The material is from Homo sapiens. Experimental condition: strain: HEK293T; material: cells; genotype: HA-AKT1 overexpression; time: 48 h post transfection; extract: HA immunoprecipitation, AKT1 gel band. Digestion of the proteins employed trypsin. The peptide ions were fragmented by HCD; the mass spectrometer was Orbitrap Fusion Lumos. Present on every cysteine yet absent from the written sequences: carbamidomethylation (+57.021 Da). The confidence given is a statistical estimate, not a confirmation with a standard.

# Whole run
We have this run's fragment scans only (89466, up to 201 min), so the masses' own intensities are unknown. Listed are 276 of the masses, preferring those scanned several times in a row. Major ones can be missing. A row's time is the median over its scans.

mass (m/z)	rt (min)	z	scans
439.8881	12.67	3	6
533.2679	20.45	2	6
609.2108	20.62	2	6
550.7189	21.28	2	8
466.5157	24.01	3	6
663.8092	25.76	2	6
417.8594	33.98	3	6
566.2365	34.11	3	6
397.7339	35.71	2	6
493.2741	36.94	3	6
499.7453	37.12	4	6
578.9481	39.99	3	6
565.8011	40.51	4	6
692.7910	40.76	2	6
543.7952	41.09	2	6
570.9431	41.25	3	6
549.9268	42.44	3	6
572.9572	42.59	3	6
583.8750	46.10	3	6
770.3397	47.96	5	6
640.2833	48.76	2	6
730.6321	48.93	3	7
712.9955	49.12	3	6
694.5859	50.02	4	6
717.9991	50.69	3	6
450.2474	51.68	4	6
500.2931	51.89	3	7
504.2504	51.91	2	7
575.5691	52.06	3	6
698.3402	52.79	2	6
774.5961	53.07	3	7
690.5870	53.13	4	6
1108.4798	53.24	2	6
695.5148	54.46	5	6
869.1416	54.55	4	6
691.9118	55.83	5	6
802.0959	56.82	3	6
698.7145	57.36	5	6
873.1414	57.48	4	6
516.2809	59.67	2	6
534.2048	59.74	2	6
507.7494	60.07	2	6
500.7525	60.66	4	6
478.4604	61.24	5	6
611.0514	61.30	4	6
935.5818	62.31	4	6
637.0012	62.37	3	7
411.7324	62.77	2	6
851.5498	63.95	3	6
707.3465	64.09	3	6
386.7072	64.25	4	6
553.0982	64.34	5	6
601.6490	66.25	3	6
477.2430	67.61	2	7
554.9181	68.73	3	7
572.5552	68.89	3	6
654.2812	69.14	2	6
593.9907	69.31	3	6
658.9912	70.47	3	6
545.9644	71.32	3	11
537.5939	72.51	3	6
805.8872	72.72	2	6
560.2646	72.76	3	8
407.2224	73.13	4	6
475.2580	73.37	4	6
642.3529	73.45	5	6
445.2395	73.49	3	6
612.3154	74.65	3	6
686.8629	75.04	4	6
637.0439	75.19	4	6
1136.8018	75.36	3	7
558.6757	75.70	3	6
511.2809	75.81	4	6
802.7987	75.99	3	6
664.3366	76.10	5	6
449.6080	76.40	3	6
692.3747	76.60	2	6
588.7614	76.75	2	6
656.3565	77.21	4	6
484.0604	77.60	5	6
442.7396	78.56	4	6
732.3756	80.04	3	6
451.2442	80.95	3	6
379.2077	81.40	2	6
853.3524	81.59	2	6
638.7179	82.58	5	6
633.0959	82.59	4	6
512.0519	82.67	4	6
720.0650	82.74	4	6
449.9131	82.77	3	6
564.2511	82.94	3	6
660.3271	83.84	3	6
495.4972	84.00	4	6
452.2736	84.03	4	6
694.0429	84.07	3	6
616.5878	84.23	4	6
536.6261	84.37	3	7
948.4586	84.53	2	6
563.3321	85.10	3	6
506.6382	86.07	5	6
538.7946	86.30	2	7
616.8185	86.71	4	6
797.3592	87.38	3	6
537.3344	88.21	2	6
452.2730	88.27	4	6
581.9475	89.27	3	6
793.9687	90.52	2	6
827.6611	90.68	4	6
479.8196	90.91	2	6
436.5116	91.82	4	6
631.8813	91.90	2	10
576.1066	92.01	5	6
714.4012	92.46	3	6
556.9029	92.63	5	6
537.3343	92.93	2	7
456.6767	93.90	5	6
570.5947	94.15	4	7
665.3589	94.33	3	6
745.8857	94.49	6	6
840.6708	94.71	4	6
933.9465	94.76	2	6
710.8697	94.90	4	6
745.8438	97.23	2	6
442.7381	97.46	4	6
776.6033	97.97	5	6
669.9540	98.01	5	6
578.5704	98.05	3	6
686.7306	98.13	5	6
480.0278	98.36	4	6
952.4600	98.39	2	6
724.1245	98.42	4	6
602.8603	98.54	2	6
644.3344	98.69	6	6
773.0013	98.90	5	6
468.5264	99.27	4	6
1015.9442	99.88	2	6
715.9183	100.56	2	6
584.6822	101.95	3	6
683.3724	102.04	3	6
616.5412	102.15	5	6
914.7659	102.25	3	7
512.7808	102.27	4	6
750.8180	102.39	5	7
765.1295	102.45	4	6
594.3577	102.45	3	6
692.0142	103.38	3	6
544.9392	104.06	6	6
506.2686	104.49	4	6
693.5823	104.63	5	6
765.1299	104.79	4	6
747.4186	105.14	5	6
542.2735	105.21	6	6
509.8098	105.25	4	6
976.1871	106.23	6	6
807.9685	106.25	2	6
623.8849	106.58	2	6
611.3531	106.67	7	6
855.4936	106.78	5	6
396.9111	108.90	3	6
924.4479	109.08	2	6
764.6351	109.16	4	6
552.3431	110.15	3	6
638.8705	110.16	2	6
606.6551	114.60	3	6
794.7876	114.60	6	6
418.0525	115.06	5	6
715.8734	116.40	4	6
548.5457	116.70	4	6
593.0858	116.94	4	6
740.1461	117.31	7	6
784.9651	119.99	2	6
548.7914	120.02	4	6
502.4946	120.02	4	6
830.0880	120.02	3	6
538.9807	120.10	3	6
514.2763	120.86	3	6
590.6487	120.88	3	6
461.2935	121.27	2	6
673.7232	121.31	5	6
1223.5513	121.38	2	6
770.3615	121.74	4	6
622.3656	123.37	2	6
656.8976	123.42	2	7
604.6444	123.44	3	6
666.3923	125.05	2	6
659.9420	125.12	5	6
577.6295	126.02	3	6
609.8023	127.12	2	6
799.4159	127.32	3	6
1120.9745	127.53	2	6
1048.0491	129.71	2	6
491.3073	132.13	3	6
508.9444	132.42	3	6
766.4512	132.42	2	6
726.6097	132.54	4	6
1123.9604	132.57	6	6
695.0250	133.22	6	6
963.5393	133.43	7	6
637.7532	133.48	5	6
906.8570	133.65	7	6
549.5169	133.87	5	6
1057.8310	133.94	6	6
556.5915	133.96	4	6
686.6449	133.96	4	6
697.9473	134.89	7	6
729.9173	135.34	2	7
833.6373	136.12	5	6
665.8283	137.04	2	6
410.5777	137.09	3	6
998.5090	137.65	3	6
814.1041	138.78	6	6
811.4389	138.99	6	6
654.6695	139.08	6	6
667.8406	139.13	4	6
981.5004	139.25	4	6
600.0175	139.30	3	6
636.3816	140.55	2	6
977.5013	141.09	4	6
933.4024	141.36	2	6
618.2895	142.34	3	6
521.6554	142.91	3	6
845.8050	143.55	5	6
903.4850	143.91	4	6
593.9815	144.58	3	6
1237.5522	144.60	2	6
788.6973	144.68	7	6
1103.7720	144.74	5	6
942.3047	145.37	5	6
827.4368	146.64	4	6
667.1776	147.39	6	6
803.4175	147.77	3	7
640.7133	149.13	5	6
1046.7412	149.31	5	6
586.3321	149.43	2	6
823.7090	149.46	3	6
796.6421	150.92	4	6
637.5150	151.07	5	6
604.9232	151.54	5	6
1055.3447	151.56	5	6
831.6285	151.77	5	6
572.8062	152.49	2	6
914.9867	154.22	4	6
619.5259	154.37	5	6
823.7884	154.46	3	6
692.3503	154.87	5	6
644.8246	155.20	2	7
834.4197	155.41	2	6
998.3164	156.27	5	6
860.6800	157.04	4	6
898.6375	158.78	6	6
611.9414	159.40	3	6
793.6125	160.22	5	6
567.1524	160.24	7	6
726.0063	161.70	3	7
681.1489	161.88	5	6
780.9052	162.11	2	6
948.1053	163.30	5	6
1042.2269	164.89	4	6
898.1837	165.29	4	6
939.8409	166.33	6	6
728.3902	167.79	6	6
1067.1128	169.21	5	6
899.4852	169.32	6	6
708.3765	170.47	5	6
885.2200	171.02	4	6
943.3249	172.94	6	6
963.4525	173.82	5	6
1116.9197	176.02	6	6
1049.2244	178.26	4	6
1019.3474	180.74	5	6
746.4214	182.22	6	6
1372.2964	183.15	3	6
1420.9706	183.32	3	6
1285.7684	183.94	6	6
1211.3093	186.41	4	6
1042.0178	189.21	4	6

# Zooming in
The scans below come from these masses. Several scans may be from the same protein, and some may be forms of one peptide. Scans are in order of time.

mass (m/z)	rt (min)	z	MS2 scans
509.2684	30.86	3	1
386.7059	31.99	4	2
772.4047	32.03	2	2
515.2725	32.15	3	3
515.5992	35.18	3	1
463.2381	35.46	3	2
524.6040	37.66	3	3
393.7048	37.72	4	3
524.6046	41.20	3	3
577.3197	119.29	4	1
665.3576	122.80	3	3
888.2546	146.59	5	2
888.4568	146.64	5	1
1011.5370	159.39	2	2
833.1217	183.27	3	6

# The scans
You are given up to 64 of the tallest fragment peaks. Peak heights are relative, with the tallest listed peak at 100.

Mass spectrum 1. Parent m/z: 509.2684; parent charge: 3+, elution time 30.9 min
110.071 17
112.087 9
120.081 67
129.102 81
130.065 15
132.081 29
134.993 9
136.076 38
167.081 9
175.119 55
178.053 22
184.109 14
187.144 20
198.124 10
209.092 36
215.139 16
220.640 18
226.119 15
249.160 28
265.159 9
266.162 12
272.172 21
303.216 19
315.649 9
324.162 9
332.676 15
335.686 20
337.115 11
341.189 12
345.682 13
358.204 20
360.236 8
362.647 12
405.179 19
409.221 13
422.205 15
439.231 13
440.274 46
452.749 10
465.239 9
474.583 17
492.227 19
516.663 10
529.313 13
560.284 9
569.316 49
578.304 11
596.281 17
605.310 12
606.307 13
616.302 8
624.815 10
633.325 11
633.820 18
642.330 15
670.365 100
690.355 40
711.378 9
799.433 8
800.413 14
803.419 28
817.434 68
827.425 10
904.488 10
Matched peaks:
y5 670.365
y6 817.434
imm(F) 120.081
y1 175.119
y4 569.316
y3 440.274
y5^2 335.686
y2 303.216
y10-17^2 633.820
y3^2 220.640
b5 596.281
imm(H) 110.071
b2-17 226.119
y10^2 642.330
y6-17 800.413
y6^2 409.221
HK internal 266.162
y9^2 578.304
y10-18^2 633.325
imm(R-17) 112.087
Interpretation: NKQD[Dehydrated]QLFTEHKR
ID confidence: 85%
Other candidates: none of these, 15%
From: GATOR2 complex protein WDR24 (WDR24, Q96S15)

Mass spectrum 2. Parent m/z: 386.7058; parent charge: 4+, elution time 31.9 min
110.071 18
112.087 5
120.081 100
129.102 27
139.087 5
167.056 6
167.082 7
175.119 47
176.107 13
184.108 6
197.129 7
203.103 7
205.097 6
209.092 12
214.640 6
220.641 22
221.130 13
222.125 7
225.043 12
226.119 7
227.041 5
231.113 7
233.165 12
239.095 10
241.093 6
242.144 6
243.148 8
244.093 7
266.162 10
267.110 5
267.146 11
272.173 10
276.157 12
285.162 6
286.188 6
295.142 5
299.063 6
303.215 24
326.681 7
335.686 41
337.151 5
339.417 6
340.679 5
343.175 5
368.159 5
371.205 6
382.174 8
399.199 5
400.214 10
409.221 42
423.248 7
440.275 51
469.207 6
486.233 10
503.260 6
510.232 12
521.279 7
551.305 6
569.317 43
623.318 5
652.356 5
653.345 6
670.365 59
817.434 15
Relative to scan 1, this peptide measures about 18.01 Da heavier. Recurring here: that scan's y2, y3, y3^2, y4, y5, y5^2, y6 and y6^2.
Matched peaks:
imm(F) 120.081
y5 670.365
y3 440.275
y1 175.119
y4 569.317
y6^2 409.221
y5^2 335.686
y2 303.215
y3^2 220.641
imm(H) 110.071
y6 817.434
y4-18^2 276.157
b4 486.233
HK internal 266.162
y6-18^2 400.214
b2 243.148
y8-17^2 521.279
b2-17 226.119
y3-17 423.248
y5-18^2 326.681
QD internal 244.093
y2-17 286.188
y4^2 285.162
b4-17 469.207
y4-18 551.305
b3 371.205
y5-17 653.345
TEH internal 368.159
y5-18 652.356
EH internal 267.110
imm(R-17) 112.087
Interpretation: NKQDQLFTEHKR
ID confidence: 99%
From: GATOR2 complex protein WDR24 (WDR24, Q96S15)

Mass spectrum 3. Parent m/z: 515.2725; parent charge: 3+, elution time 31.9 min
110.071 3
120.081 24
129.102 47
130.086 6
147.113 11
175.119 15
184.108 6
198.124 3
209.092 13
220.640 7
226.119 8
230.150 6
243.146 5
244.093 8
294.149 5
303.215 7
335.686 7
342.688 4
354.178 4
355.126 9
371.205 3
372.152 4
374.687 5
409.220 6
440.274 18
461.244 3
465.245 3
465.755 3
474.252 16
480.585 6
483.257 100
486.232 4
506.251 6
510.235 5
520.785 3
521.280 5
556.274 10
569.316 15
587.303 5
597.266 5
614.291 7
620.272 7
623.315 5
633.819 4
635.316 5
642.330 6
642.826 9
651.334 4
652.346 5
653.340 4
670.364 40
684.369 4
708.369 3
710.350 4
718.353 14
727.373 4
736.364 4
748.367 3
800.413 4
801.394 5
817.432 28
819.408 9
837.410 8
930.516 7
Same neutral mass as scan 2, in a different charge state and at about the same time. Shared peaks include scan 2's y2, y3, y3^2, y4, y5, y5^2, y6 and y6^2.
Matched peaks:
y5 670.364
y6 817.432
imm(F) 120.081
y3 440.274
y4 569.316
y1 175.119
y10-17^2 642.826
b2-17 226.119
QD internal 244.093
y2 303.215
y7 930.516
b5 614.291
y5^2 335.686
y3^2 220.640
y6^2 409.220
y10-18^2 642.330
y8-17^2 521.280
y9^2 587.303
b5-17 597.266
b2 243.146
y10^2 651.334
QDQ internal 372.152
y5-17 653.340
b6 727.373
b6-17 710.350
b3-17 354.178
y6-17 800.413
b4 486.232
b3 371.205
imm(H) 110.071
y8-18^2 520.785
Interpretation: NKQDQLFTEHKR
ID confidence: 98%
From: GATOR2 complex protein WDR24 (WDR24, Q96S15)

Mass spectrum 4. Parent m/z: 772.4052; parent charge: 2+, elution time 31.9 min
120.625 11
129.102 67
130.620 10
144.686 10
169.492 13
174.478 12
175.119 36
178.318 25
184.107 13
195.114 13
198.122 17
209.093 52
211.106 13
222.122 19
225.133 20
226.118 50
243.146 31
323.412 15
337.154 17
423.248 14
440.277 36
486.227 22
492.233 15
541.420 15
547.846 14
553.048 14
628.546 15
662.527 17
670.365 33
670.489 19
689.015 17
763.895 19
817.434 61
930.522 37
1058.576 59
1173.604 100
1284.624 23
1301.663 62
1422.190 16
Same neutral mass as scan 3, in a different charge state and at about the same time. Recurring here: that scan's b2, b4, y1, y3, y5, y6 and y7.
Matched peaks:
y9 1173.604
y10 1301.663
y6 817.434
y8 1058.576
b2-17 226.118
y7 930.522
y1 175.119
y3 440.277
y5 670.365
b2 243.146
b4 486.227
b2-18 225.133
p-17^2 763.895
y3-17 423.248
Interpretation: NKQDQLFTEHKR
ID confidence: 99%
From: GATOR2 complex protein WDR24 (WDR24, Q96S15)

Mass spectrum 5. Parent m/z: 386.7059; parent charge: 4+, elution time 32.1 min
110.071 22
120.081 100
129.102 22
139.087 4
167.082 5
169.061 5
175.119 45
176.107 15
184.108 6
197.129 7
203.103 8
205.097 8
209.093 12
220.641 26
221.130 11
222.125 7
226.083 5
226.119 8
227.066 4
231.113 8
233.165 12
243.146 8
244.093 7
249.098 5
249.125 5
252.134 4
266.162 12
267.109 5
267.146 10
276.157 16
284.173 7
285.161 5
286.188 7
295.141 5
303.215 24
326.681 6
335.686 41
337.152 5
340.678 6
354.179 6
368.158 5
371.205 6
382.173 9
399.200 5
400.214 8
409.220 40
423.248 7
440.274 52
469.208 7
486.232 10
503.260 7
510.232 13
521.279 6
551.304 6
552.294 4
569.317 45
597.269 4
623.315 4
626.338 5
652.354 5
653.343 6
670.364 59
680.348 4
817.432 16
Same precursor as scan 2 and at about the same time. The peaks in common include scan 2's y3, y3^2, y4, y4^2, y5, y5^2, y6 and y6^2.
Matched peaks:
imm(F) 120.081
y5 670.364
y3 440.274
y1 175.119
y4 569.317
y5^2 335.686
y6^2 409.220
y3^2 220.641
y2 303.215
imm(H) 110.071
y6 817.432
y4-18^2 276.157
HK internal 266.162
FT-28 internal 221.130
b4 486.232
y6-18^2 400.214
b2-17 226.119
b2 243.146
FT-18 internal 231.113
QD internal 244.093
y3-17 423.248
b4-17 469.208
y2-17 286.188
y4-18 551.304
b3 371.205
y5-18^2 326.681
y8-17^2 521.279
y5-17 653.343
b3-17 354.179
EH-18 internal 249.098
EH internal 267.109
y5-18 652.354
y4^2 285.161
TEH internal 368.158
FT internal 249.125
b5-17 597.269
y4-17 552.294
Interpretation: NKQDQLFTEHKR
ID confidence: 98%
From: GATOR2 complex protein WDR24 (WDR24, Q96S15)

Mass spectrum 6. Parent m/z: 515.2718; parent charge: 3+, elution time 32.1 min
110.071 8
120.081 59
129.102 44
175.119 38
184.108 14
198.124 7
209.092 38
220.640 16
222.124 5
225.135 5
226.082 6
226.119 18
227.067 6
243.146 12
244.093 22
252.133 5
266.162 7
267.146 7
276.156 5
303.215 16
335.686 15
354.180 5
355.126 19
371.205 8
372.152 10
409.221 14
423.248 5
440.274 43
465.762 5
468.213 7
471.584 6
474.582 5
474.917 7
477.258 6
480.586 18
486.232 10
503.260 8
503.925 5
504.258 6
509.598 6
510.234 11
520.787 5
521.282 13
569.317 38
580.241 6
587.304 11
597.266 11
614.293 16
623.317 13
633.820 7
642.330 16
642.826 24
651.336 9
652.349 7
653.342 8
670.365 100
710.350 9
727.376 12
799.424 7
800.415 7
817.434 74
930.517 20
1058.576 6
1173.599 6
The same neutral mass as scan 2, at another charge and at about the same time. The peaks in common include scan 2's y2, y3, y3^2, y4, y5, y5^2, y6 and y6^2.
Matched peaks:
y5 670.365
y6 817.434
imm(F) 120.081
y3 440.274
y4 569.317
y1 175.119
y10-17^2 642.826
QD internal 244.093
y7 930.517
b2-17 226.119
b5 614.293
y2 303.215
y3^2 220.640
y10-18^2 642.330
y5^2 335.686
y6^2 409.221
y8-17^2 521.282
b2 243.146
b6 727.376
b5-17 597.266
y9^2 587.304
b4 486.232
QDQ internal 372.152
b6-17 710.350
y10^2 651.336
y5-17 653.342
imm(H) 110.071
b3 371.205
y5-18 652.349
y6-18 799.424
HK internal 266.162
y6-17 800.415
y9 1173.599
p-17^3 509.598
y8 1058.576
y11^3 477.258
y7^2 465.762
b2-18 225.135
b3-17 354.180
y3-17 423.248
y8-18^2 520.787
y4-18^2 276.156
Interpretation: NKQDQLFTEHKR
ID confidence: 95%
From: GATOR2 complex protein WDR24 (WDR24, Q96S15)

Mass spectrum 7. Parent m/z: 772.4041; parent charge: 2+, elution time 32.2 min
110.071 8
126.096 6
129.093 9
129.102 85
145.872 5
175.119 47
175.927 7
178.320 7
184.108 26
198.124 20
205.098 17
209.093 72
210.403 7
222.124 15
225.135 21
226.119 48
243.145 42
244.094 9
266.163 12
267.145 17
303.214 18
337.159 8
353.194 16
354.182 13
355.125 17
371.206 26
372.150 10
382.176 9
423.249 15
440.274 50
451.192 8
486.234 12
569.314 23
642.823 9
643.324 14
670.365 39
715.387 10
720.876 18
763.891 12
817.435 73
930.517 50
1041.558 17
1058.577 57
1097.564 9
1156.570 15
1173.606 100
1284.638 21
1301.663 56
The same neutral mass as scan 6, in a different charge state and at about the same time. The peaks in common include that scan's y2, y3, y4, y5, y6, y7, y8 and y9.
Matched peaks:
y9 1173.606
y6 817.435
y8 1058.577
y10 1301.663
y3 440.274
y7 930.517
b2-17 226.119
y1 175.119
b2 243.145
y5 670.365
b3 371.206
y4 569.314
y10-17 1284.638
b2-18 225.135
y2 303.214
y8-17 1041.558
b3-18 353.194
y3-17 423.249
y9-17 1156.570
b3-17 354.182
HK internal 266.163
p-17^2 763.891
b4 486.234
y11^2 715.387
QDQ internal 372.150
y10-17^2 642.823
QD internal 244.094
imm(H) 110.071
Interpretation: NKQDQLFTEHKR
ID confidence: 99%
From: GATOR2 complex protein WDR24 (WDR24, Q96S15)

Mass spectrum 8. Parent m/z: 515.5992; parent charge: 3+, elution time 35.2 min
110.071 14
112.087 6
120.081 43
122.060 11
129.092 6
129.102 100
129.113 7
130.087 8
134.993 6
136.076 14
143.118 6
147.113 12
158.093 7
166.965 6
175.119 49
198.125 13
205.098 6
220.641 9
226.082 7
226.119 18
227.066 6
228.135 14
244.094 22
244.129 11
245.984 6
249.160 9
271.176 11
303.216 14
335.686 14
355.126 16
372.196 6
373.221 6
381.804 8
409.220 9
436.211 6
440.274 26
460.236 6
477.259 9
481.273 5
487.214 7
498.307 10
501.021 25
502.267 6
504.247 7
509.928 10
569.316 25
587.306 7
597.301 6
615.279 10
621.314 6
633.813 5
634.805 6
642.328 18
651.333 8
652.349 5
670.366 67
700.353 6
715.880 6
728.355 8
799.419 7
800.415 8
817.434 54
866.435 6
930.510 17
Against scan 4, the neutral mass is about 0.98 Da heavier. Recurring here: that scan's y1, y3, y5, y6 and y7. Shifted by that mass: that scan's b2 to 244.129, b4 to 487.214.
Matched peaks:
y5 670.366
y6 817.434
y1 175.119
imm(F) 120.081
y3 440.274
y4 569.316
QD internal 244.094
b2-18 226.119
y10-18^2 642.328
y7 930.510
y5^2 335.686
y2 303.216
imm(H) 110.071
b2 244.129
p-17^3 509.928
b5 615.279
y11^3 477.259
y3^2 220.641
y6^2 409.220
y6-17 800.415
y10^2 651.333
b6 728.355
y1-17 158.093
imm(R) 129.113
b4 487.214
y9^2 587.306
y6-18 799.419
DQLF internal 504.247
imm(R-17) 112.087
y5-18 652.349
Interpretation: N[Deamidated]KQDQLFTEHKR
ID confidence: 90%
Other candidates: NKQ[Deamidated]DQLFTEHKR, 5%
From: GATOR2 complex protein WDR24 (WDR24, Q96S15)

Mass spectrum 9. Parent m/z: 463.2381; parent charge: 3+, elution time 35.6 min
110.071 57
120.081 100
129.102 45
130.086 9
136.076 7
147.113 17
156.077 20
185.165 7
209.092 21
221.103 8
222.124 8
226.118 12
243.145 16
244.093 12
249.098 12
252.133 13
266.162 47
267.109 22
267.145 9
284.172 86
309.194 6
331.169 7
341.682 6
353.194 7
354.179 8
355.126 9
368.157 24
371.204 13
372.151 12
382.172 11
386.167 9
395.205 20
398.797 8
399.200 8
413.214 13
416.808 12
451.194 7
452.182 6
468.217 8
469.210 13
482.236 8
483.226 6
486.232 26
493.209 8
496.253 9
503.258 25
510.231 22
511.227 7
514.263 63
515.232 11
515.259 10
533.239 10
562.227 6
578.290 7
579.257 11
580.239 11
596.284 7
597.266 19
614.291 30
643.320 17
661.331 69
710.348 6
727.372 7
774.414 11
Compared with scan 6, this peptide measures about 156.10 Da lighter. Shared peaks include that scan's b2, b3, b4, b5 and b6. Shifted by that mass: scan 6's y2 to 147.113 (y1 here), y3 to 284.172 (y2 here), y4 to 413.214 (y3 here), y5 to 514.263 (y4 here), y6 to 661.331 (y5 here).
Matched peaks:
imm(F) 120.081
y2 284.172
y5 661.331
y4 514.263
imm(H) 110.071
y2-18 266.162
y1-18 129.102
b5 614.291
b4 486.232
TEH internal 368.157
EH internal 267.109
y3-18 395.205
b5-17 597.266
y5-18 643.320
y1 147.113
b2 243.145
y3 413.214
b3 371.204
EH-18 internal 249.098
QDQ internal 372.151
QD internal 244.093
b2-17 226.118
y6 774.414
y1-17 130.086
y2-17 267.145
y4-18 496.253
b3-17 354.179
b4-18 468.217
b3-18 353.194
b6 727.372
y5^2 331.169
b5-18 596.284
b6-17 710.348
Interpretation: NKQDQLFTEHK
ID confidence: 99%
From: GATOR2 complex protein WDR24 (WDR24, Q96S15)

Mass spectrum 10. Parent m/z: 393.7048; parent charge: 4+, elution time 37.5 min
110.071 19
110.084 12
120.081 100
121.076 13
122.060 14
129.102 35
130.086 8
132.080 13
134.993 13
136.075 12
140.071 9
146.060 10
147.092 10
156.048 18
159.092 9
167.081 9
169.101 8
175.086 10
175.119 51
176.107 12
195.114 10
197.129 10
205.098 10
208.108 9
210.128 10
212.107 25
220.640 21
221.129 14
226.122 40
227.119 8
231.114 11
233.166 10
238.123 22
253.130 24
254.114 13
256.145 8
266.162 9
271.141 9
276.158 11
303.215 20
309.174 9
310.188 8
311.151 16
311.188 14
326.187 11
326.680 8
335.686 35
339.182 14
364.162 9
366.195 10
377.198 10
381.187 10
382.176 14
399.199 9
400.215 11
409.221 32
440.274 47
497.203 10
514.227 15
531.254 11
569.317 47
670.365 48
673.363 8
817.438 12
Compared with scan 4, the neutral mass is about 27.99 Da heavier. Shared peaks include that scan's y1, y3, y5 and y6. Shifted by that mass: that scan's b2 to 271.141, b4 to 514.227.
Matched peaks:
imm(F) 120.081
y1 175.119
y5 670.365
y4 569.317
y3 440.274
y5^2 335.686
y6^2 409.221
b2-18 253.130
y3^2 220.640
y2 303.215
imm(H) 110.071
b4 514.227
b3-17 382.176
b2-17 254.114
y6 817.438
b2^2 136.075
y6-18^2 400.215
y4-18^2 276.158
b3-18 381.187
b4-17 497.203
b2 271.141
HK internal 266.162
b3 399.199
y5-18^2 326.680
Interpretation: [Formyl]-NKQDQLFTEHKR
ID confidence: 85%
Other candidates: none of these, 15%
From: GATOR2 complex protein WDR24 (WDR24, Q96S15)

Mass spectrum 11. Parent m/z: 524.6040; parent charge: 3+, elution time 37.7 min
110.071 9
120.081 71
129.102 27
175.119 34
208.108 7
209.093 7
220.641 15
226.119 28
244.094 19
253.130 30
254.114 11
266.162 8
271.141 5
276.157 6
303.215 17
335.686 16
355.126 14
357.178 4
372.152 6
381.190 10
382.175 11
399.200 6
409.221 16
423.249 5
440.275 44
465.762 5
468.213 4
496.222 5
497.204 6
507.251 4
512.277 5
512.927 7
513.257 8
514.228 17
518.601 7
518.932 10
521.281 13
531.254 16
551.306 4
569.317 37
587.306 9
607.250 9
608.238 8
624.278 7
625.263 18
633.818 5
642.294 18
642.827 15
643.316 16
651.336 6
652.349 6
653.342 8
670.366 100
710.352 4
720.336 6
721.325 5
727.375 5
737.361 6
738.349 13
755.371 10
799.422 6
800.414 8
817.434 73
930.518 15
Same neutral mass as scan 10, at another charge and at about the same time. Recurring here: scan 10's y2, y3, y3^2, y4, y5, y5^2, y6 and y6^2.
Matched peaks:
y5 670.366
y6 817.434
imm(F) 120.081
y3 440.275
y4 569.317
y1 175.119
b2-18 253.130
QD internal 244.094
b5-17 625.263
b4 514.228
y2 303.215
y5^2 335.686
y6^2 409.221
y3^2 220.641
y7 930.518
y10-17^2 642.827
y8-17^2 521.281
b6-17 738.349
b2-17 254.114
b3-17 382.175
p-17^3 518.932
b6 755.371
b3-18 381.190
y9^2 587.306
imm(H) 110.071
y5-17 653.342
HK internal 266.162
y6-17 800.414
p-18^3 518.601
b5-18 624.278
b3 399.200
b6-18 737.361
y5-18 652.349
y6-18 799.422
b4-17 497.204
y4-18^2 276.157
QDQ internal 372.152
y10^2 651.336
y3-17 423.249
y7^2 465.762
b2 271.141
a6 727.375
y4-18 551.306
DQL internal 357.178
Interpretation: [Formyl]-NKQDQLFTEHKR
ID confidence: 90%
From: GATOR2 complex protein WDR24 (WDR24, Q96S15)

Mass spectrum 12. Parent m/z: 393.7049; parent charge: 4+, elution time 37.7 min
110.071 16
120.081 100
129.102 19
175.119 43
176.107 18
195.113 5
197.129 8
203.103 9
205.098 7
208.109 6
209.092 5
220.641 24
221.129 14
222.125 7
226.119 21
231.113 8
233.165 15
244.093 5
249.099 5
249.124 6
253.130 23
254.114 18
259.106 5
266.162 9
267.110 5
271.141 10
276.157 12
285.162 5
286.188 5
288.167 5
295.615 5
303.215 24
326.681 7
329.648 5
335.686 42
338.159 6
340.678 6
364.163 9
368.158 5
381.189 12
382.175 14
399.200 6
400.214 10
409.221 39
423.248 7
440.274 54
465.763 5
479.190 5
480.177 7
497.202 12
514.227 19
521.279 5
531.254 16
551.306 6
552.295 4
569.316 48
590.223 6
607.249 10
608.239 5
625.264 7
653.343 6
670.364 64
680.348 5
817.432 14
Same neutral mass as scan 11, at another charge and at about the same time. Recurring here: that scan's y3, y3^2, y4, y5, y5^2, y6, y6^2 and y7^2.
Matched peaks:
imm(F) 120.081
y5 670.364
y3 440.274
y4 569.316
y1 175.119
y5^2 335.686
y6^2 409.221
y2 303.215
y3^2 220.641
b2-18 253.130
b4 514.227
b2-17 254.114
imm(H) 110.071
y6 817.432
FT-28 internal 221.129
b3-17 382.175
y4-18^2 276.157
b4-17 497.202
b3-18 381.189
b2 271.141
y6-18^2 400.214
HK internal 266.162
FT-18 internal 231.113
y5-18^2 326.681
y3-17 423.248
b5-17 625.264
FT internal 249.124
b3 399.200
y5-17 653.343
y4-18 551.306
y2-17 286.188
QD internal 244.093
EH internal 267.110
EH-18 internal 249.099
y4^2 285.162
TEH internal 368.158
y8-17^2 521.279
y7^2 465.763
y4-17 552.295
Interpretation: [Formyl]-NKQDQLFTEHKR
ID confidence: 85%
Other candidates: none of these, 15%
From: GATOR2 complex protein WDR24 (WDR24, Q96S15)

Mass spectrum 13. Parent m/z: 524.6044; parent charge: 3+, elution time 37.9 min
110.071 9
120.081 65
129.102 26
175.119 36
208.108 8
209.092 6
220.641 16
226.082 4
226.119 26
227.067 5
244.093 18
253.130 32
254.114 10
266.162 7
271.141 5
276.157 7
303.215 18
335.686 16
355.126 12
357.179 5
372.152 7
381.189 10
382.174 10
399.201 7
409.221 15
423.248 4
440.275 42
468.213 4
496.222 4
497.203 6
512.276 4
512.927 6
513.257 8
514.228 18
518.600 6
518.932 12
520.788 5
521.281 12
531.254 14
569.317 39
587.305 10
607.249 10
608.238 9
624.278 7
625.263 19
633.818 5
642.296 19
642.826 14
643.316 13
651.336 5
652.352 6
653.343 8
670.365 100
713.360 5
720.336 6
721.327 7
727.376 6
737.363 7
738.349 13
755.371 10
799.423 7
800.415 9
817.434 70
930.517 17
Same neutral mass as scan 12, in a different charge state and at about the same time. The peaks in common include that scan's y2, y3, y3^2, y4, y5, y5^2, y6 and y6^2.
Matched peaks:
y5 670.365
y6 817.434
imm(F) 120.081
y3 440.275
y4 569.317
y1 175.119
b2-18 253.130
b5-17 625.263
y2 303.215
b4 514.228
QD internal 244.093
y7 930.517
y3^2 220.641
y5^2 335.686
y6^2 409.221
y10-17^2 642.826
b6-17 738.349
p-17^3 518.932
y8-17^2 521.281
b2-17 254.114
b3-17 382.174
b3-18 381.189
y9^2 587.305
b6 755.371
imm(H) 110.071
y6-17 800.415
y5-17 653.343
b5-18 624.278
b6-18 737.363
HK internal 266.162
y6-18 799.423
b3 399.201
QDQ internal 372.152
y4-18^2 276.157
p-18^3 518.600
y5-18 652.352
b4-17 497.203
a6 727.376
y8-18^2 520.788
y10^2 651.336
DQL internal 357.179
b2 271.141
y3-17 423.248
Interpretation: [Formyl]-NKQDQLFTEHKR
ID confidence: 90%
From: GATOR2 complex protein WDR24 (WDR24, Q96S15)

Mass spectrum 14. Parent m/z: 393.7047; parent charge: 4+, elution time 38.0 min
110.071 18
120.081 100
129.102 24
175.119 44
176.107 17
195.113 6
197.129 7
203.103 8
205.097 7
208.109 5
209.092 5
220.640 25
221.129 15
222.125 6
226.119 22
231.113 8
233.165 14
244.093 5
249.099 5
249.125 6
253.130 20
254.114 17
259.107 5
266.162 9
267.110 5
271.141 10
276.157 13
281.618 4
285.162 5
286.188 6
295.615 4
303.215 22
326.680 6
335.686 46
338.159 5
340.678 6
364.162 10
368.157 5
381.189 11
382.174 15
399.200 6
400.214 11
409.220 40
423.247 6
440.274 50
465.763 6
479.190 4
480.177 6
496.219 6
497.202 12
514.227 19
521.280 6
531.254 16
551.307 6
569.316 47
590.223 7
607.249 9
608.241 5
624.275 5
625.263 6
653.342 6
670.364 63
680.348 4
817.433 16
Same precursor as scan 10. Recurring here: scan 10's y2, y3, y3^2, y4, y5, y5^2, y6 and y6^2.
Matched peaks:
imm(F) 120.081
y5 670.364
y3 440.274
y4 569.316
y5^2 335.686
y1 175.119
y6^2 409.220
y3^2 220.640
y2 303.215
b2-18 253.130
b4 514.227
imm(H) 110.071
b2-17 254.114
y6 817.433
b3-17 382.174
FT-28 internal 221.129
y4-18^2 276.157
b4-17 497.202
b3-18 381.189
y6-18^2 400.214
b2 271.141
HK internal 266.162
FT-18 internal 231.113
y4-18 551.307
y5-18^2 326.680
FT internal 249.125
y7^2 465.763
y5-17 653.342
y2-17 286.188
b5-17 625.263
b4-18 496.219
b3 399.200
y3-17 423.247
y8-17^2 521.280
y4^2 285.162
EH-18 internal 249.099
QD internal 244.093
b5-18 624.275
TEH internal 368.157
EH internal 267.110
Interpretation: [Formyl]-NKQDQLFTEHKR
ID confidence: 90%
From: GATOR2 complex protein WDR24 (WDR24, Q96S15)

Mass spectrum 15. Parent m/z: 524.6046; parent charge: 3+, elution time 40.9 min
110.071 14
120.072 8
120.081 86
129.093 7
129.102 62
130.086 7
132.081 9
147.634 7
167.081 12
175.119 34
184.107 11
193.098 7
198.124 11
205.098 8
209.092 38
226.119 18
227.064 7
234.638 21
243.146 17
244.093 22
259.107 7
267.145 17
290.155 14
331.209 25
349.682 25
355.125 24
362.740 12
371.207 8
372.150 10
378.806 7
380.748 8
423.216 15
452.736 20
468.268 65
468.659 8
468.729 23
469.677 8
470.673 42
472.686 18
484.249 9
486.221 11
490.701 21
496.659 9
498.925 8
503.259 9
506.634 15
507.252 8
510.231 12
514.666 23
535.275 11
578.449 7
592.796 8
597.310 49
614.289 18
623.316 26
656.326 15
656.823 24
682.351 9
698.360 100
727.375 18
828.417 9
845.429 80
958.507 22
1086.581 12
Compared with scan 4, the neutral mass is about 28.00 Da heavier. Shared peaks include scan 4's b2 and y1. Shifted by that mass: scan 4's y3 to 468.268, y5 to 698.360, y6 to 845.429, y7 to 958.507, y8 to 1086.581.
Matched peaks:
y5 698.360
imm(F) 120.081
y6 845.429
y3 468.268
y4 597.310
y1 175.119
y5^2 349.682
y2 331.209
y10-17^2 656.823
QD internal 244.093
y7 958.507
y3^2 234.638
b6 727.375
b2-17 226.119
b5 614.289
b2 243.146
y6^2 423.216
y10-18^2 656.326
imm(H) 110.071
y4-18^2 290.155
y8 1086.581
y8-17^2 535.275
QDQ internal 372.150
b3 371.207
y9-17^2 592.796
Interpretation: NKQDQLFTEHK[Formyl]R
ID confidence: 90%
From: GATOR2 complex protein WDR24 (WDR24, Q96S15)

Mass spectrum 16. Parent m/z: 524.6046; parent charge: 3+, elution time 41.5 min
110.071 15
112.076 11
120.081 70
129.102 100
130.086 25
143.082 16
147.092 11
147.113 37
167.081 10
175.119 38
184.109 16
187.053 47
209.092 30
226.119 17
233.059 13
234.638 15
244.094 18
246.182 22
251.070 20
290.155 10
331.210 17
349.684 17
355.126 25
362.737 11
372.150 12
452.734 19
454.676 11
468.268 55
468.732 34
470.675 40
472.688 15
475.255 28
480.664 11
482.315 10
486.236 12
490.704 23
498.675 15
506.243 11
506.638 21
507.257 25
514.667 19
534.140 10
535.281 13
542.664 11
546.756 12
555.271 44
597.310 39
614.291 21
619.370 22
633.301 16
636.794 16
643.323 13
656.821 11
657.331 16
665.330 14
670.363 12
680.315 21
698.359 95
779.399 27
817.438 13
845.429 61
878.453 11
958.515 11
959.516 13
The same precursor as scan 15. The peaks in common include scan 15's y2, y3, y3^2, y4, y5, y5^2, y6 and y7.
Matched peaks:
y5 698.359
imm(F) 120.081
y6 845.429
y3 468.268
y4 597.310
y1 175.119
b5 614.291
y5^2 349.684
b2-17 226.119
y2 331.210
imm(H) 110.071
y3^2 234.638
y10^2 665.330
y8-17^2 535.281
y7 M+1 959.516
b4 486.236
QDQ internal 372.150
y7 958.515
y10-17^2 656.821
y4-18^2 290.155
Interpretation: NKQDQLFTEHK[Formyl]R
ID confidence: 90%
From: GATOR2 complex protein WDR24 (WDR24, Q96S15)

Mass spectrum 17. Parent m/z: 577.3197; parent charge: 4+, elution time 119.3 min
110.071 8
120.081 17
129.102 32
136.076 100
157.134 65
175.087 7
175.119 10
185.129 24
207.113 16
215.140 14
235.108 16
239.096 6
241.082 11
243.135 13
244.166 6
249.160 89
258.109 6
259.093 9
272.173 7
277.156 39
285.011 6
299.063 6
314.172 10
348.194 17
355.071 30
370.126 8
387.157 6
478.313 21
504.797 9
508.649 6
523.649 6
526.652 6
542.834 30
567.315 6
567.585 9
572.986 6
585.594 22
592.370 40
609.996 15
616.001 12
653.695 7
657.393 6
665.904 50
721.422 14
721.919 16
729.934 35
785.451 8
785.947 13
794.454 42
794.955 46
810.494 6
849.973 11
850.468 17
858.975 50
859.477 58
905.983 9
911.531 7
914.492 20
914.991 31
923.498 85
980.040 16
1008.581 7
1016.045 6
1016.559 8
Matched peaks:
imm(Y) 136.076
a2 249.160
y15^2 923.498
AI-28 internal 157.134
y14^2 M+1 859.477
y14^2 858.975
y11^2 665.904
y13^2 M+1 794.955
y13^2 794.454
y10^2 592.370
b2 277.156
y12^2 729.934
y15-17^2 914.991
y9^2 542.834
AI internal 185.129
y8^2 478.313
y15-18^2 914.492
b3 348.194
imm(F) 120.081
y14-17^2 850.468
YA internal 235.108
YA-28 internal 207.113
y12-17^2 M+1 721.919
y16^2 980.040
y12-17^2 721.422
IE-28 internal 215.140
IE internal 243.135
y13-17^2 785.947
y15^3 616.001
EE-18 internal 241.082
y14-18^2 849.973
y1 175.119
AIE internal 314.172
EE internal 259.093
y13-18^2 785.451
y16^3 653.695
y11-17^2 657.393
y7-17 810.494
y14^3 572.986
EQ internal 258.109
Interpretation: IYAIEEEQFVEKLNLRVGR
ID confidence: 99%
From: GATOR2 complex protein WDR24 (WDR24, Q96S15)

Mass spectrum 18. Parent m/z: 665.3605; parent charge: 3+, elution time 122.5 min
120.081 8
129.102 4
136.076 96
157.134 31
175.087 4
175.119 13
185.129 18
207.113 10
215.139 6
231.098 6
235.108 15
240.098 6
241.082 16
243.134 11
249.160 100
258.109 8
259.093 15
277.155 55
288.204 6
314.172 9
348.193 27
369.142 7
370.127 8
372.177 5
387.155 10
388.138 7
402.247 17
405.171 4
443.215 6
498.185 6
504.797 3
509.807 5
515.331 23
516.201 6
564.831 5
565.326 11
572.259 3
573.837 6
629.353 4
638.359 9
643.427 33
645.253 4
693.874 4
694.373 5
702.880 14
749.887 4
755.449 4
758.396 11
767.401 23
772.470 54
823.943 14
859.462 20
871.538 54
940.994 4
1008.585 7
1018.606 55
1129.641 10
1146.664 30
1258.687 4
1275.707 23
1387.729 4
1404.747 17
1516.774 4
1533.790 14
Compared with scan 17, this peptide measures about 312.19 Da lighter. The peaks in common include scan 17's b2, b3 and y1. Moved by the same mass, divided by the ion's charge: scan 17's y11^2 to 509.807 (y8^2 here), y12^2 to 573.837 (y9^2 here), y13^2 to 638.359 (y10^2 here), y14^2 to 702.880 (y11^2 here), y15^2 to 767.401 (y12^2 here).
Matched peaks:
a2 249.160
imm(Y) 136.076
y8 1018.606
b2 277.155
y7 871.538
y6 772.470
y5 643.427
AI-28 internal 157.134
y9 1146.664
b3 348.193
y12^2 767.401
y4 515.331
y10 1275.707
y14^2 859.462
AI internal 185.129
y3 402.247
y11 1404.747
EE-18 internal 241.082
YA internal 235.108
EE internal 259.093
y13^2 823.943
y12 1533.790
y11^2 702.880
y1 175.119
y9-17^2 565.326
IE internal 243.134
y12-18^2 758.396
y9-17 1129.641
YA-28 internal 207.113
y10^2 638.359
AIE internal 314.172
EEE-18 internal 370.127
EQ internal 258.109
imm(F) 120.081
EEE internal 388.138
IE-28 internal 215.139
AIEE internal 443.215
y2 288.204
EE-28 internal 231.098
y9^2 573.837
EQ-18 internal 240.098
y11-17^2 694.373
y9-18^2 564.831
IEE internal 372.177
y8^2 509.807
y10-18^2 629.353
y15^2 940.994
y11-18^2 693.874
y6-17 755.449
y12-17 1516.774
y11-17 1387.729
y10-17 1258.687
Interpretation: IYAIEEEQFVEKLNLR
ID confidence: 99%
From: GATOR2 complex protein WDR24 (WDR24, Q96S15)

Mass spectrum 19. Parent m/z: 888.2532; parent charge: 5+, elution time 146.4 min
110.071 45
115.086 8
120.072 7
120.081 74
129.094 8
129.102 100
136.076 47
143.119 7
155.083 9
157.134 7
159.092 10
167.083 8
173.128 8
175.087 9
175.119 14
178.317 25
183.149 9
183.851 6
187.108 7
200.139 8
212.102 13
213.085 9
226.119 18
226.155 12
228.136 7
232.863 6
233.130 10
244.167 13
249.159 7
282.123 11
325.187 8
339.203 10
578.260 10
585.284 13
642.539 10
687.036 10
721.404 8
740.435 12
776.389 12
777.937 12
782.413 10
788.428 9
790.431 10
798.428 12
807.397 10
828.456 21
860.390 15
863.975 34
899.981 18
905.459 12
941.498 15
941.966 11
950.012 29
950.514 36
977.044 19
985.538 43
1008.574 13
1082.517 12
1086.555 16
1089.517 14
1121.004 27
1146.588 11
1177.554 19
Matched peaks:
imm(H) 110.071
y8 985.538
y18^2 M+1 950.514
y16^2 863.975
y18^2 950.012
b19^2 1121.004
y15^2 828.456
b20^2 1177.554
y18-17^2 941.498
y1 175.119
b2 226.155
y14^2 777.937
b7 740.435
b16^2 941.966
imm(W) 159.092
Interpretation: KPSLNLSCADVVWHQM[Oxidation]DENLLATAATNGVVVTWNLGRPSR with an M+1 precursor
ID confidence: 60%
Other candidates: KPSLNLSCADVVW[Oxidation]HQMDENLLATAATNGVVVTWNLGRPSR with an M+1 precursor, 25%; none of these, 15%
From: GATOR2 complex protein WDR24 (WDR24, Q96S15)

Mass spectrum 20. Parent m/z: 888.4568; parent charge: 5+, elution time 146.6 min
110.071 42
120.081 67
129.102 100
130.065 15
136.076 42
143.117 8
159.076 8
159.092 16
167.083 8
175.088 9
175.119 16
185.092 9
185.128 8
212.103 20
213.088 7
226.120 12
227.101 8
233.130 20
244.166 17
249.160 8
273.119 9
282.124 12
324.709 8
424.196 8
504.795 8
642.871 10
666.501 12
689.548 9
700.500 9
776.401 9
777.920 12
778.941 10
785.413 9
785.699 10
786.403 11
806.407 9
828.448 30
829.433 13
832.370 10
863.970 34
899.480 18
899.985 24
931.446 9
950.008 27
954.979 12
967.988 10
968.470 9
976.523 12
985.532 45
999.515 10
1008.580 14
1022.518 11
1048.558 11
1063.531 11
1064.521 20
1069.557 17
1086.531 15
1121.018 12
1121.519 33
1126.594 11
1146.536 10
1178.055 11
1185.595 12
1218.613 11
Matched peaks:
y8 985.532
imm(H) 110.071
y16^2 863.970
b19^2 M+1 1121.519
y15^2 828.448
y18^2 950.008
y17^2 M+1 899.985
y17^2 899.480
y9-17 1069.557
imm(W) 159.092
y1 175.119
b10 1086.531
b11 1185.595
y19-18^2 976.523
b19^2 1121.018
y14^2 777.920
y11^2 642.871
TNG internal 273.119
Interpretation: KPSLNLSCADVVWHQM[Oxidation]DENLLATAATNGVVVTWNLGRPSR with an M+2 precursor
ID confidence: 60%
Other candidates: KPSLNLSCADVVW[Oxidation]HQMDENLLATAATNGVVVTWNLGRPSR with an M+2 precursor, 25%; none of these, 15%
From: GATOR2 complex protein WDR24 (WDR24, Q96S15)

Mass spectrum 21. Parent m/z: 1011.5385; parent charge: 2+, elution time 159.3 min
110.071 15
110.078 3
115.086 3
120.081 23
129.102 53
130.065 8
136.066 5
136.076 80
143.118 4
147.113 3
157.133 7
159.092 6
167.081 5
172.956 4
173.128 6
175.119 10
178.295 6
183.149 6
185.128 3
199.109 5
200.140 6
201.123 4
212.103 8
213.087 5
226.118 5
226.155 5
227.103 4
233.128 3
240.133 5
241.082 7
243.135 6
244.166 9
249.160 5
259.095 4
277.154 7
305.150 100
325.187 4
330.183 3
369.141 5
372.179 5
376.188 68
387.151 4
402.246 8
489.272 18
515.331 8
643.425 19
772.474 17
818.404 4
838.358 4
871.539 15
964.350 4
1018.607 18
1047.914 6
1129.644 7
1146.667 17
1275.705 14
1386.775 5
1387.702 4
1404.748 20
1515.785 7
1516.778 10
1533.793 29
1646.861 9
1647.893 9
Against scan 18, the neutral mass is about 28.00 Da heavier. The peaks in common include that scan's y5, y6, y7, y8, y9, y10, y11 and y12. Moved by the same mass: that scan's b2 to 305.150, b3 to 376.188.
Matched peaks:
b2 305.150
imm(Y) 136.076
b3 376.188
y12 1533.793
imm(F) 120.081
y11 1404.748
y5 643.425
b4 489.272
y8 1018.607
y6 772.474
y9 1146.667
y7 871.539
y10 1275.705
y1 175.119
y12-17 1516.778
y3 402.246
y4 515.331
a2 277.154
AI-28 internal 157.133
y12-18 1515.785
y9-17 1129.644
EE-18 internal 241.082
IE internal 243.135
EEQ-18 internal 369.141
IEE internal 372.179
EE internal 259.095
EEQ internal 387.151
AI internal 185.128
Interpretation: [Formyl]-IYAIEEEQFVEKLNLR
ID confidence: 85%
Other candidates: none of these, 15%
From: GATOR2 complex protein WDR24 (WDR24, Q96S15)

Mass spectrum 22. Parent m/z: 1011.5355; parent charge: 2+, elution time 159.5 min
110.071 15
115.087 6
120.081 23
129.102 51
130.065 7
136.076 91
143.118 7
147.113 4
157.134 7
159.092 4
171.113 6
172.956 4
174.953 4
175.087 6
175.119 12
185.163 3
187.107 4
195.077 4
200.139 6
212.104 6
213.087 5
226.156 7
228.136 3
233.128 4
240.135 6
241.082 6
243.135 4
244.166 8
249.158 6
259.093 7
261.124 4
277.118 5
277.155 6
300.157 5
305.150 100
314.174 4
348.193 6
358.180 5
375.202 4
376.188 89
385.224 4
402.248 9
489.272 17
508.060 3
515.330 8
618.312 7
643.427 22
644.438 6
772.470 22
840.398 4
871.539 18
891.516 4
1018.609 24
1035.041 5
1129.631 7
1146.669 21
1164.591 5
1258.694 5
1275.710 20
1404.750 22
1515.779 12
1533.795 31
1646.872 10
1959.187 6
The same precursor as scan 21 and at about the same time. The peaks in common include that scan's y5, y6, y7, y8, y9, y10, y11 and y12.
Matched peaks:
b2 305.150
imm(Y) 136.076
b3 376.188
y12 1533.795
y8 1018.609
imm(F) 120.081
y6 772.470
y11 1404.750
y5 643.427
y9 1146.669
y10 1275.710
y7 871.539
b4 489.272
y12-18 1515.779
y1 175.119
y13 1646.872
y3 402.248
y4 515.330
y9-17 1129.631
b5 618.312
EE internal 259.093
a3 348.193
EE-18 internal 241.082
LN-28 internal 200.139
a2 277.155
y10-17 1258.694
b3-18 358.180
y3-17 385.224
IE internal 243.135
AIE internal 314.174
QFV internal 375.202
LN internal 228.136
Interpretation: [Formyl]-IYAIEEEQFVEKLNLR
ID confidence: 85%
Other candidates: none of these, 15%
From: GATOR2 complex protein WDR24 (WDR24, Q96S15)

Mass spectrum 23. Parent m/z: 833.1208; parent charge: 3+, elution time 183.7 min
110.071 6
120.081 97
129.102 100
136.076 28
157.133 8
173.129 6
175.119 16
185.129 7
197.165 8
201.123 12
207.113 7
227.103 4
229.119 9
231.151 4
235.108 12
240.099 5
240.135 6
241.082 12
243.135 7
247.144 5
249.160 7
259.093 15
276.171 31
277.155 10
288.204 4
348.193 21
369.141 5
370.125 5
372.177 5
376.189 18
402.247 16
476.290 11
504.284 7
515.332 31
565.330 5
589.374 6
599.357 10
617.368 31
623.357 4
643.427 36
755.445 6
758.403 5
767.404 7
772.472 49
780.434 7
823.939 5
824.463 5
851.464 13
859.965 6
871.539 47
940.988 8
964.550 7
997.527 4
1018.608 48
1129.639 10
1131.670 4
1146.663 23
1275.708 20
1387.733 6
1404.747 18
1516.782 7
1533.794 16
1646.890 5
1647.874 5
Against scan 21, the neutral mass is about 475.28 Da heavier. Recurring here: scan 21's y5, y6, y7, y8, y9, y10, y11 and y12. Moved by the same mass: scan 21's b2 to 780.434 (b6 here), b3 to 851.464 (b7 here), b4 to 964.550 (b8 here).
Matched peaks:
imm(F) 120.081
y6 772.472
y8 1018.608
y7 871.539
y5 643.427
y4 515.332
FK internal 276.171
b5 617.368
imm(Y) 136.076
y9 1146.663
a3 348.193
y10 1275.708
y11 1404.747
b3 376.189
y12 1533.794
y1 175.119
y3 402.247
EE internal 259.093
b7 851.464
YA internal 235.108
a2 201.123
EE-18 internal 241.082
a4 476.290
IY internal 277.155
y9-17 1129.639
b5-18 599.357
b2 229.119
y15^2 940.988
AI-28 internal 157.133
IY-28 internal 249.160
b6 780.434
AI internal 185.129
YA-28 internal 207.113
IE internal 243.135
b8 964.550
y12-17 1516.782
b4 504.284
y12^2 767.404
y11-17 1387.733
y6-17 755.445
a5 589.374
y9-17^2 565.330
IEE internal 372.177
y12-18^2 758.403
FV internal 247.144
y13 1646.890
y13^2 823.939
y16^2 997.527
y2 288.204
Interpretation: [Formyl]-SIFKIYAIEEEQFVEKLNLR
ID confidence: 70%
Other candidates: SIFK[Formyl]IYAIEEEQFVEKLNLR, 15%; none of these, 15%
From: GATOR2 complex protein WDR24 (WDR24, Q96S15)

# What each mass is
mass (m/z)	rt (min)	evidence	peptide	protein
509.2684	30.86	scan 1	NKQD[Dehydrated]QLFTEHKR	WDR24
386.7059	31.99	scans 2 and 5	NKQDQLFTEHKR	WDR24
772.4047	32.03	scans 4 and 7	NKQDQLFTEHKR	WDR24
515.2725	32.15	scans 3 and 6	NKQDQLFTEHKR	WDR24
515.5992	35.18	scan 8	N[Deamidated]KQDQLFTEHKR (site uncertain)	WDR24
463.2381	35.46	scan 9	NKQDQLFTEHK	WDR24
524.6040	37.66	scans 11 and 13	[Formyl]-NKQDQLFTEHKR	WDR24
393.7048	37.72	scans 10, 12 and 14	[Formyl]-NKQDQLFTEHKR	WDR24
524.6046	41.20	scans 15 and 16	NKQDQLFTEHK[Formyl]R	WDR24
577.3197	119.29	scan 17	IYAIEEEQFVEKLNLRVGR	WDR24
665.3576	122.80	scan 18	IYAIEEEQFVEKLNLR	WDR24
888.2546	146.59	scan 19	KPSLNLSCADVVWHQM[Oxidation]DENLLATAATNGVVVTWNLGRPSR with an M+1 precursor (site uncertain)	WDR24
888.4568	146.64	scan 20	KPSLNLSCADVVWHQM[Oxidation]DENLLATAATNGVVVTWNLGRPSR with an M+2 precursor (site uncertain)	WDR24
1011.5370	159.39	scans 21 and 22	[Formyl]-IYAIEEEQFVEKLNLR	WDR24
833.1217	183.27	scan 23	[Formyl]-SIFKIYAIEEEQFVEKLNLR (site uncertain)	WDR24

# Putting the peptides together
- Scans 1, 2, 3, 4, 5, 6, 7, 8, 9, 10, 11, 12, 13, 14, 15, 16, 17, 18, 19, 20, 21, 22 and 23: 6 peptides of GATOR2 complex protein WDR24 (WDR24, Q96S15). These scans cover residues 47-121 of its 790 residues.